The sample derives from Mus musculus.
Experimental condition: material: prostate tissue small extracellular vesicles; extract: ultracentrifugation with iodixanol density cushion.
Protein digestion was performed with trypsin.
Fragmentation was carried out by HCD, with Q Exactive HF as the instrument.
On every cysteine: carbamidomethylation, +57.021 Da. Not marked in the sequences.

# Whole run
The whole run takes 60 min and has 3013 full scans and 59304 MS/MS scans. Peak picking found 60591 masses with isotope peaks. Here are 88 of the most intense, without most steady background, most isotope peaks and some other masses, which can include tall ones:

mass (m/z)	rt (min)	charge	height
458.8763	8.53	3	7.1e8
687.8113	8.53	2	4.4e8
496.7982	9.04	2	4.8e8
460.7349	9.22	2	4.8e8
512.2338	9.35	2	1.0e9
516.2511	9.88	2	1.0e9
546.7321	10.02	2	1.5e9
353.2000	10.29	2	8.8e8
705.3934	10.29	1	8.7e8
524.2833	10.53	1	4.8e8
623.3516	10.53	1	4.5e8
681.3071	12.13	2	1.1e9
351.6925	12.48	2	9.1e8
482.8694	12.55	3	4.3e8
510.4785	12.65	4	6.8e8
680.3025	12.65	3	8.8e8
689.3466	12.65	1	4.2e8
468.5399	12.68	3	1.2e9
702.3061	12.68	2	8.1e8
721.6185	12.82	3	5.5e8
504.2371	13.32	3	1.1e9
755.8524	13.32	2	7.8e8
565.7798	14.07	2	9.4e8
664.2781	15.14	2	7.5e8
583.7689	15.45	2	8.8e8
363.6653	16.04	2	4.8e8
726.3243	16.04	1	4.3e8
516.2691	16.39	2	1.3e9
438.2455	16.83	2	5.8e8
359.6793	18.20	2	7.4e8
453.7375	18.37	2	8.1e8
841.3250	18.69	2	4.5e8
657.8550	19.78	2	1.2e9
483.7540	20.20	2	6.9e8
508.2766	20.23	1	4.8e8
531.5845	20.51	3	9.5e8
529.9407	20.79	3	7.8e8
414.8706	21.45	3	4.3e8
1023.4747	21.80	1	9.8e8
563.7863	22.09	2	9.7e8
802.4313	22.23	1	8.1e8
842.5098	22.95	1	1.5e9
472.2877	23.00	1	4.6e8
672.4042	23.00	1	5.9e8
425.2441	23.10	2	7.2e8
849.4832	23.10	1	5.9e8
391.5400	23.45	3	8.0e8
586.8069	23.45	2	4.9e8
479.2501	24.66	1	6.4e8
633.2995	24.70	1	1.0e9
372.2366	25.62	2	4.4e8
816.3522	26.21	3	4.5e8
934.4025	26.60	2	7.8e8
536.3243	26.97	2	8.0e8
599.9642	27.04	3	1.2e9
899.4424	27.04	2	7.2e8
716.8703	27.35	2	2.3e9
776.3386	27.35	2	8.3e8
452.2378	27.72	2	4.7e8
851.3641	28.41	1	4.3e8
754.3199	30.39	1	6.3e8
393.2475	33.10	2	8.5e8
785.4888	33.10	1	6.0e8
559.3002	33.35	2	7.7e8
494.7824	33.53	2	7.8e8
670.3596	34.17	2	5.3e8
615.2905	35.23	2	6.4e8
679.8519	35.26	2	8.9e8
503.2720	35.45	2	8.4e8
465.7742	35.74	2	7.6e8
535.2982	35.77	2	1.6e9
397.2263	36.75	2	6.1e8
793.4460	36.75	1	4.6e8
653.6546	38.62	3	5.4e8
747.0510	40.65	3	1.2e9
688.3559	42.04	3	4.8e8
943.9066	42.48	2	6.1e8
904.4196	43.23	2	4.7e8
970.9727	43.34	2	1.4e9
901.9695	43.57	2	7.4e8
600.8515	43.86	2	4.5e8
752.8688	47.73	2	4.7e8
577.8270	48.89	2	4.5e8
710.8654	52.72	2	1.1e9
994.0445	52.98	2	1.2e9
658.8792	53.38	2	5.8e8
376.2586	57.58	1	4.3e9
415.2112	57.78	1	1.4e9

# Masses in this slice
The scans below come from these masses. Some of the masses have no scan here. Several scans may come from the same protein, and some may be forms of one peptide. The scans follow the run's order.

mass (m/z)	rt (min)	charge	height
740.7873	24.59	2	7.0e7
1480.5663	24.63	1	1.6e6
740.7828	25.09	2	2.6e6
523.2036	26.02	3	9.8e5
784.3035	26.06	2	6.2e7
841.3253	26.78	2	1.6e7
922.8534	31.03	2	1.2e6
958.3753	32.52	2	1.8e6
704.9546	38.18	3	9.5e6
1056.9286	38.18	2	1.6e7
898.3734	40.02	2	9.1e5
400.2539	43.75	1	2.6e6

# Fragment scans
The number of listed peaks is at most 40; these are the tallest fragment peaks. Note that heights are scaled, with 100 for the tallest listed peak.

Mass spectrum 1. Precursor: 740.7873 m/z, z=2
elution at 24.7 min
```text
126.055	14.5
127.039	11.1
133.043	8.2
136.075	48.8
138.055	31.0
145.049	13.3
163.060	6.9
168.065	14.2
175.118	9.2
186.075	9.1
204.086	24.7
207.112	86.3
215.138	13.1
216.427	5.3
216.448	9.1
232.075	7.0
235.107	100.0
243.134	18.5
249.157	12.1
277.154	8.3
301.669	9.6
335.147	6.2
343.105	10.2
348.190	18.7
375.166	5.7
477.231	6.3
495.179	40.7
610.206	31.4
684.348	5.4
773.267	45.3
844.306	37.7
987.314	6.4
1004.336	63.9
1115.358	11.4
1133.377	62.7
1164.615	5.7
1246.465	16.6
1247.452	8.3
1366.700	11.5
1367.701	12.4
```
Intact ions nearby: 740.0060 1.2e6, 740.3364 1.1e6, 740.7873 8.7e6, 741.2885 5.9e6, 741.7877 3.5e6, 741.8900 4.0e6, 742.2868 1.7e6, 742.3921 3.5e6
Peaks accounted for:
175.118,y1 +R
335.147,y2 +C
495.179,y3 +C
610.206,y4 +D
773.267,y5 +Y
844.306,y6 +A
1004.336,y7 +C
1133.377,y8 +E
1246.465,y9 +I
235.107,b2 +AY
348.190,b3 +I
477.231,b4 +E
987.314,y7-NH3
1115.358,y8-H2O
207.112,a2
215.138,int IE-CO
232.075,int CA
243.134,int IE
249.157,int YI-CO
277.154,int YI
133.043,Imm-C(cam)
136.075,Imm-Y
Interpretation: AYIECAYDCCR, 99%
Protein: Mucin-2 (Fcgbpl1, E9PVG8)

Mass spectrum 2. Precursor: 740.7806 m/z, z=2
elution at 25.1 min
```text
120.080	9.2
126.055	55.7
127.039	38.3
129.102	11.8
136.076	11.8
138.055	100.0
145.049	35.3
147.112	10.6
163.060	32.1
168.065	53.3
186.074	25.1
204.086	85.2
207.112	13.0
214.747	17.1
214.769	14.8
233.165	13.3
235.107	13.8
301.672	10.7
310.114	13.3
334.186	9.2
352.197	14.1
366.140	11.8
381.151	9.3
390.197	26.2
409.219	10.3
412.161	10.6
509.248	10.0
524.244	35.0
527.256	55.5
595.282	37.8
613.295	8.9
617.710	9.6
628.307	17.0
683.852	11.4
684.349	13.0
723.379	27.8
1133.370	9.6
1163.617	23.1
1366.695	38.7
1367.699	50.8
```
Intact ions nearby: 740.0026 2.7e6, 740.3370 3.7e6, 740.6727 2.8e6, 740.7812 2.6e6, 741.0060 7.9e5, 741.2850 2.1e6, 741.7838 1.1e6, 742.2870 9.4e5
Peaks accounted for:
1133.370,y8
235.107,b2 +AY
207.112,a2
136.076,Imm-Y
Interpretation: AYIECAYDCCR, 25%
Protein: Mucin-2 (Fcgbpl1, E9PVG8), if the peptide is right

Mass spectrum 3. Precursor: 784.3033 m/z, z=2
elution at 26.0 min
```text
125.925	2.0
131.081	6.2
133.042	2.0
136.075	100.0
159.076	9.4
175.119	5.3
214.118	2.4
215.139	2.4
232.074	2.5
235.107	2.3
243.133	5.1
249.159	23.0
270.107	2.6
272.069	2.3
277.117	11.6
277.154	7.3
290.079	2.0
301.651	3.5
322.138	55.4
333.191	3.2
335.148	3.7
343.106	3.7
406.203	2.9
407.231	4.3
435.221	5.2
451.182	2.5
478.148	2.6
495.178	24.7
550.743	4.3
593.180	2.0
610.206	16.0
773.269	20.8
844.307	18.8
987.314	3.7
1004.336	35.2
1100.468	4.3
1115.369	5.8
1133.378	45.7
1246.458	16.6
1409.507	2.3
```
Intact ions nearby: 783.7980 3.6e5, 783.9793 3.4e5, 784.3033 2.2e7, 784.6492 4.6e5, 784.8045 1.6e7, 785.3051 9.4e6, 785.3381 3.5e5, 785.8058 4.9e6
Against scan 1, this peptide measures about 87.03 Da heavier. Shared peaks include that scan's y2, y3, y4, y5, y6, y7, y8 and y9. Moved by the same mass: that scan's b2 to 322.138 (b3 here), b3 to 435.221 (b4 here).
Peaks accounted for:
175.119,y1 +R
335.148,y2 +C
495.178,y3 +C
610.206,y4 +D
773.269,y5 +Y
844.307,y6 +A
1004.336,y7 +C
1133.378,y8 +E
1246.458,y9 +I
159.076,b2 +SA
322.138,b3 +Y
435.221,b4 +I
478.148,y3-NH3
593.180,y4-NH3
987.314,y7-NH3
1115.369,y8-H2O
131.081,a2
407.231,a4
215.139,int IE-CO
232.074,int CA
235.107,int AY
243.133,int IE
249.159,int YI-CO
272.069,int EC-H2O
277.154,int YI
290.079,int EC
133.042,Imm-C(cam)
136.075,Imm-Y
Interpretation: SAYIECAYDCCR, 99%
Protein: Mucin-2 (Fcgbpl1, E9PVG8)

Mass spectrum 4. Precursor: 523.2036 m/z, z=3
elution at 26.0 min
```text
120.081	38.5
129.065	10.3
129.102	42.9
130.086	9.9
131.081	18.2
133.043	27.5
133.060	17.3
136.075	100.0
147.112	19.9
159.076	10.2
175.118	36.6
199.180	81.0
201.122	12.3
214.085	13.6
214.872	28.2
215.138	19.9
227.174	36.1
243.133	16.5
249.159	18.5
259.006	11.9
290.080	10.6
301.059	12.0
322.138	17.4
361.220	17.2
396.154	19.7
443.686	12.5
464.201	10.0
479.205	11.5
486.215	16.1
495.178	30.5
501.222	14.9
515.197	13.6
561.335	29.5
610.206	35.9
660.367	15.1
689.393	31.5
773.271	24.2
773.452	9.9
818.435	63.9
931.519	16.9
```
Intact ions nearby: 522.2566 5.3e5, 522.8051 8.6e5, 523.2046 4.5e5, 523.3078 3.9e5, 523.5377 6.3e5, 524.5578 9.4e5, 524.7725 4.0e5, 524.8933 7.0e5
Same neutral mass as scan 3, at another charge and at about the same time. The peaks in common include scan 3's b2, b3, y1, y3, y4 and y5.
Peaks accounted for:
175.118,y1 +R
495.178,y3 +CC
610.206,y4 +D
773.271,y5 +Y
159.076,b2 +SA
322.138,b3 +Y
131.081,a2
133.043,Imm-C(cam)
136.075,Imm-Y
Interpretation: SAYIECAYDCCR, 99%
Protein: Mucin-2 (Fcgbpl1, E9PVG8)

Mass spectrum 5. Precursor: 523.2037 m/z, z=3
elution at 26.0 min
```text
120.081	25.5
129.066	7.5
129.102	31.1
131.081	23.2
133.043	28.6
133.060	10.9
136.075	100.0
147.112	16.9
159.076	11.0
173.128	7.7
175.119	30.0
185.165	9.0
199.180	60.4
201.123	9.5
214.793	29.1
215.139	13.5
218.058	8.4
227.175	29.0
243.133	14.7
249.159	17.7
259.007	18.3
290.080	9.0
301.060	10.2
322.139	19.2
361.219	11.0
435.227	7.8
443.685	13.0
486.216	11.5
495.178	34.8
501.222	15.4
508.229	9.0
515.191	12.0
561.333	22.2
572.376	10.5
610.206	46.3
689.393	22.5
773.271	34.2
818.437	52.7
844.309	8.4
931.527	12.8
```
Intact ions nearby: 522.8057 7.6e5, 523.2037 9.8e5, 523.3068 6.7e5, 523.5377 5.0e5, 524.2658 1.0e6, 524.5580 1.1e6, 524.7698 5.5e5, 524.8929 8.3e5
Same precursor as scan 4 and at about the same time. Recurring here: scan 4's b2, b3, y1, y3, y4 and y5.
Peaks accounted for:
175.119,y1 +R
495.178,y3 +CC
610.206,y4 +D
773.271,y5 +Y
844.309,y6 +A
159.076,b2 +SA
322.139,b3 +Y
435.227,b4 +I
131.081,a2
133.043,Imm-C(cam)
136.075,Imm-Y
Interpretation: SAYIECAYDCCR, 99%
Protein: Mucin-2 (Fcgbpl1, E9PVG8)

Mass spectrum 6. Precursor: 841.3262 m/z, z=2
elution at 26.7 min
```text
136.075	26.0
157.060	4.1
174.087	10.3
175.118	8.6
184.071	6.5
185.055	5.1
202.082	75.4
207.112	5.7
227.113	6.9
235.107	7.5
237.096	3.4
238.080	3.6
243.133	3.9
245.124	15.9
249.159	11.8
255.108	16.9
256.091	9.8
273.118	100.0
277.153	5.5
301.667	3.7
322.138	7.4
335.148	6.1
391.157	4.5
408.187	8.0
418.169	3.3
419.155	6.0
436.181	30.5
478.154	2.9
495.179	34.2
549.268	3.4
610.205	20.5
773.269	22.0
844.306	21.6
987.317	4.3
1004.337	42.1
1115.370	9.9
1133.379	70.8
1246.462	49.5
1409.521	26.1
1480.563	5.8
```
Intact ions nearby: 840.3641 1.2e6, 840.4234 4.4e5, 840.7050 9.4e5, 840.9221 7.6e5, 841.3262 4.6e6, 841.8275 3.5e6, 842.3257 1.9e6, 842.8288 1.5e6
Against scan 3, the neutral mass is about 114.05 Da heavier. The peaks in common include scan 3's y2, y3, y4, y5, y6, y7, y8 and y9. Shifted by that mass: that scan's b2 to 273.118 (b3 here), b3 to 436.181 (b4 here), b4 to 549.268 (b5 here).
Peaks accounted for:
175.118,y1 +R
335.148,y2 +C
495.179,y3 +C
610.205,y4 +D
773.269,y5 +Y
844.306,y6 +A
1004.337,y7 +C
1133.379,y8 +E
1246.462,y9 +I
1409.521,y10 +Y
1480.563,y11 +A
202.082,b2 +NS
273.118,b3 +A
436.181,b4 +Y
549.268,b5 +I
478.154,y3-NH3
987.317,y7-NH3
1115.370,y8-H2O
184.071,b2-H2O
185.055,b2-NH3
255.108,b3-H2O
256.091,b3-NH3
418.169,b4-H2O
419.155,b4-NH3
174.087,a2
245.124,a3
408.187,a4
207.112,int AY-CO
235.107,int AY
243.133,int IE
249.159,int YI-CO
277.153,int YI
322.138,int SAY
136.075,Imm-Y
Interpretation: NSAYIECAYDCCR, 99%
Protein: Mucin-2 (Fcgbpl1, E9PVG8)

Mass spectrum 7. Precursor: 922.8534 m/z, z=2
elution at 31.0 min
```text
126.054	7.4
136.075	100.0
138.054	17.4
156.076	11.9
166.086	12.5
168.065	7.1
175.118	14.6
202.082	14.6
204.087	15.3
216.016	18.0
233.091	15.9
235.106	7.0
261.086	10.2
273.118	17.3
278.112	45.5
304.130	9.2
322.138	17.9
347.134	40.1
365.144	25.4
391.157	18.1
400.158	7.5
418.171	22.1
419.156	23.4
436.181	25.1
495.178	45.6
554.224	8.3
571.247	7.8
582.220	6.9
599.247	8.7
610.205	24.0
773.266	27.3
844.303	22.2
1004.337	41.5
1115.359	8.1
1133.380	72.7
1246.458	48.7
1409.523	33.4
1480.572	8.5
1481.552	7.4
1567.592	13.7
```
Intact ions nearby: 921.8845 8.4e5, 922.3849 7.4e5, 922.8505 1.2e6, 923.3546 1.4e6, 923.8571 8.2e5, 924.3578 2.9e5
Against scan 6, this peptide measures about 163.05 Da heavier. Shared peaks include scan 6's y4, y5, y6, y7, y8, y9, y10 and y11. Moved by the same mass: scan 6's b2 to 365.144 (b3 here), b3 to 436.181 (b4 here), b4 to 599.247 (b5 here).
Peaks accounted for:
175.118,y1 +R
495.178,y3 +CC
610.205,y4 +D
773.266,y5 +Y
844.303,y6 +A
1004.337,y7 +C
1133.380,y8 +E
1246.458,y9 +I
1409.523,y10 +Y
1480.572,y11 +A
1567.592,y12 +S
278.112,b2 +YN
365.144,b3 +S
436.181,b4 +A
599.247,b5 +Y
1115.359,y8-H2O
261.086,b2-NH3
347.134,b3-H2O
418.171,b4-H2O
419.156,b4-NH3
582.220,b5-NH3
571.247,a5
202.082,int NS
235.106,int AY
273.118,int NSA
304.130,int SAY-H2O
322.138,int SAY
136.075,Imm-Y
Interpretation: YNSAYIECAYDCCR, 99%
Protein: Mucin-2 (Fcgbpl1, E9PVG8)

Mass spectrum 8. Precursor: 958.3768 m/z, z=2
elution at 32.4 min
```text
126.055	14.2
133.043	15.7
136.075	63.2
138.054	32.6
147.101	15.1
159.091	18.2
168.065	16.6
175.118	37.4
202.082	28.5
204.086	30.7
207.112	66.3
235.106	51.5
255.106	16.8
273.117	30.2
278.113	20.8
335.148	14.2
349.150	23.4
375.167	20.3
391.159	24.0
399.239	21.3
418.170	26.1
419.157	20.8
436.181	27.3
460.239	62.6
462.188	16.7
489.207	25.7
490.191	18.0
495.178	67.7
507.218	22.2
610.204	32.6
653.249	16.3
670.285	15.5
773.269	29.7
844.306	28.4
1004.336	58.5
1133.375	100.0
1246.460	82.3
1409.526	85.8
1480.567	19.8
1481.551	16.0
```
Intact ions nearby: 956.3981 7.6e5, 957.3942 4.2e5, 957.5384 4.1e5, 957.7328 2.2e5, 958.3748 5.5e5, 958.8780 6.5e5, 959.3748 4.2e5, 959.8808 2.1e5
Against scan 7, the neutral mass is about 71.05 Da heavier. Recurring here: that scan's y4, y5, y6, y7, y8, y9, y10 and y11. Moved by the same mass: that scan's b2 to 349.150 (b3 here), b3 to 436.181 (b4 here), b4 to 507.218 (b5 here), b5 to 670.285 (b6 here).
Peaks accounted for:
175.118,y1 +R
335.148,y2 +C
495.178,y3 +C
610.204,y4 +D
773.269,y5 +Y
844.306,y6 +A
1004.336,y7 +C
1133.375,y8 +E
1246.460,y9 +I
1409.526,y10 +Y
1480.567,y11 +A
235.106,b2 +AY
349.150,b3 +N
436.181,b4 +S
507.218,b5 +A
670.285,b6 +Y
418.170,b4-H2O
419.157,b4-NH3
489.207,b5-H2O
490.191,b5-NH3
653.249,b6-NH3
207.112,a2
202.082,int NS
255.106,int NSA-H2O
273.117,int NSA
278.113,int YN
133.043,Imm-C(cam)
136.075,Imm-Y
Interpretation: AYNSAYIECAYDCCR, 99%
Protein: Mucin-2 (Fcgbpl1, E9PVG8)

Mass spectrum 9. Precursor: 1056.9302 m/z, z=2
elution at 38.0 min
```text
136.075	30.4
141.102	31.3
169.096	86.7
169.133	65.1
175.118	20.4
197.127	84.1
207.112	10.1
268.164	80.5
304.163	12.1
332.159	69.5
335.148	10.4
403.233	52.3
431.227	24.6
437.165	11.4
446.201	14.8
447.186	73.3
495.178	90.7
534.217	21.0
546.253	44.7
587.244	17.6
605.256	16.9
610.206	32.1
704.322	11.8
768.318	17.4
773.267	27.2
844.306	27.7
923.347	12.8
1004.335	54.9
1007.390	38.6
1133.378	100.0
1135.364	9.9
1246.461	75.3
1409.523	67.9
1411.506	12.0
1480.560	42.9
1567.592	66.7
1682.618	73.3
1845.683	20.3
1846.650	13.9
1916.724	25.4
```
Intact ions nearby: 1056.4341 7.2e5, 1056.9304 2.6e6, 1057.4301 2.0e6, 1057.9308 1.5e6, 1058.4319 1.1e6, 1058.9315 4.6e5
Against scan 8, the neutral mass is about 197.11 Da heavier. The peaks in common include scan 8's y4, y5, y6, y7, y8, y9, y10 and y11. Moved by the same mass: that scan's b3 to 546.253 (b5 here), b5 to 704.322 (b7 here).
Peaks accounted for:
175.118,y1 +R
335.148,y2 +C
495.178,y3 +C
610.206,y4 +D
773.267,y5 +Y
844.306,y6 +A
1004.335,y7 +C
1133.378,y8 +E
1246.461,y9 +I
1409.523,y10 +Y
1480.560,y11 +A
1567.592,y12 +S
1682.618,y13 +N[+0.9840]
1845.683,y14 +Y
923.347,y14++
1916.724,y15 +A
1007.390,y16++ +P
197.127,b2 +VP
268.164,b3 +A
431.227,b4 +Y
546.253,b5 +N[+0.9840]
704.322,b7 +SA
169.133,a2
403.233,a4
141.102,int PA-CO
169.096,int PA
332.159,int PAY
437.165,int AYN[+0.9840]S
447.186,int PAYN[+0.9840]
534.217,int PAYN[+0.9840]S
605.256,int PAYN[+0.9840]SA
136.075,Imm-Y
Interpretation: VPAYN[+0.9840]SAYIECAYDCCR, 99%
Protein: Mucin-2 (Fcgbpl1, E9PVG8)

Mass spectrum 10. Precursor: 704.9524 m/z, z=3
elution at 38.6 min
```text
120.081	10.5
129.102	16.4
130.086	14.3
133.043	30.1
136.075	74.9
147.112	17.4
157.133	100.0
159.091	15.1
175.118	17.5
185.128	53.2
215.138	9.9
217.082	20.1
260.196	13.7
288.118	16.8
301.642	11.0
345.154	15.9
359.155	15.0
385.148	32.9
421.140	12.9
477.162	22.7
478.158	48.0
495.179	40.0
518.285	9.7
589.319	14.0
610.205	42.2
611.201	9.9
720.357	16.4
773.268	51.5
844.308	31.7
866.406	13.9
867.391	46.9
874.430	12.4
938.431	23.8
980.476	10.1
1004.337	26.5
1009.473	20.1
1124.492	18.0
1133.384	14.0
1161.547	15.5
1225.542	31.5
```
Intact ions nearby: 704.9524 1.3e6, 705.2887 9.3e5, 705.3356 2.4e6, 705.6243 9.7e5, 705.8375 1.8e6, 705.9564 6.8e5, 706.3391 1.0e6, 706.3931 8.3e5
Same neutral mass as scan 9, in a different charge state. Shared peaks include scan 9's y1, y3, y4, y5, y6, y7 and y8.
Peaks accounted for:
175.118,y1 +R
495.179,y3 +CC
610.205,y4 +D
773.268,y5 +Y
844.308,y6 +A
1004.337,y7 +C
1133.384,y8 +E
867.391,b8
980.476,b9 +I
478.158,y3-NH3
133.043,Imm-C(cam)
136.075,Imm-Y
Interpretation: VPAYN[+0.9840]SAYIECAYDCCR, 85%
Protein: Mucin-2 (Fcgbpl1, E9PVG8)

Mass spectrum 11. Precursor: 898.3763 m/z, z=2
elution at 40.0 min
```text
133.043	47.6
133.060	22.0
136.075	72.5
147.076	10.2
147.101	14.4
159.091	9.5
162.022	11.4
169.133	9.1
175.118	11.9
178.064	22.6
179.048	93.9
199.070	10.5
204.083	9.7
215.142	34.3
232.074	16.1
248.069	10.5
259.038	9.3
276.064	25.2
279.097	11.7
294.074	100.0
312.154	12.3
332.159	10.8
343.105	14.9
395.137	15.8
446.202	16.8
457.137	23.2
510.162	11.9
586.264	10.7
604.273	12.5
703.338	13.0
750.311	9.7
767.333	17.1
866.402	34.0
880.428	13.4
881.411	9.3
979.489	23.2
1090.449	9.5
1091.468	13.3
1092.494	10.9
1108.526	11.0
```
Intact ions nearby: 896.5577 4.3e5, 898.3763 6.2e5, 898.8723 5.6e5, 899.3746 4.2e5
Peaks accounted for:
179.048,y1 +C
294.074,y2 +D
457.137,y3 +Y
703.338,b7
866.402,b8 +Y
979.489,b9 +I
1108.526,b10 +E
276.064,y2-H2O
510.162,y4-H2O
169.133,a2
232.074,int CA
279.097,int YD
332.159,int PAY
395.137,int CAY
446.202,int PAYN
604.273,int PAYNSA
133.043,Imm-C(cam)
136.075,Imm-Y
Interpretation: VPAYNSAYIECAYDC, 90%
Protein: Mucin-2 (Fcgbpl1, E9PVG8)

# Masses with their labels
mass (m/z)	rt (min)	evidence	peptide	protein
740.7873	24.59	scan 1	AYIECAYDCCR	Fcgbpl1
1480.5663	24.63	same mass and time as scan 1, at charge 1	AYIECAYDCCR	Fcgbpl1
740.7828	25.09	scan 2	AYIECAYDCCR (only a guess)	Fcgbpl1, if the peptide is right
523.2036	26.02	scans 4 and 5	SAYIECAYDCCR	Fcgbpl1
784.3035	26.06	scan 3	SAYIECAYDCCR	Fcgbpl1
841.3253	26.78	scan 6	NSAYIECAYDCCR	Fcgbpl1
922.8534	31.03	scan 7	YNSAYIECAYDCCR	Fcgbpl1
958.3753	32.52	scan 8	AYNSAYIECAYDCCR	Fcgbpl1
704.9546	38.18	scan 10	VPAYN[+0.9840]SAYIECAYDCCR	Fcgbpl1
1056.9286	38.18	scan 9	VPAYN[+0.9840]SAYIECAYDCCR	Fcgbpl1
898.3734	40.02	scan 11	VPAYNSAYIECAYDC	Fcgbpl1
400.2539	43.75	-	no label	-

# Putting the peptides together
- Scans 1, 3, 4, 5, 6, 7, 8, 9, 10 and 11: 7 peptides of Mucin-2 (Fcgbpl1, E9PVG8). These scans cover residues 663-679 of its 2581 residues. Scan 2 may belong here too.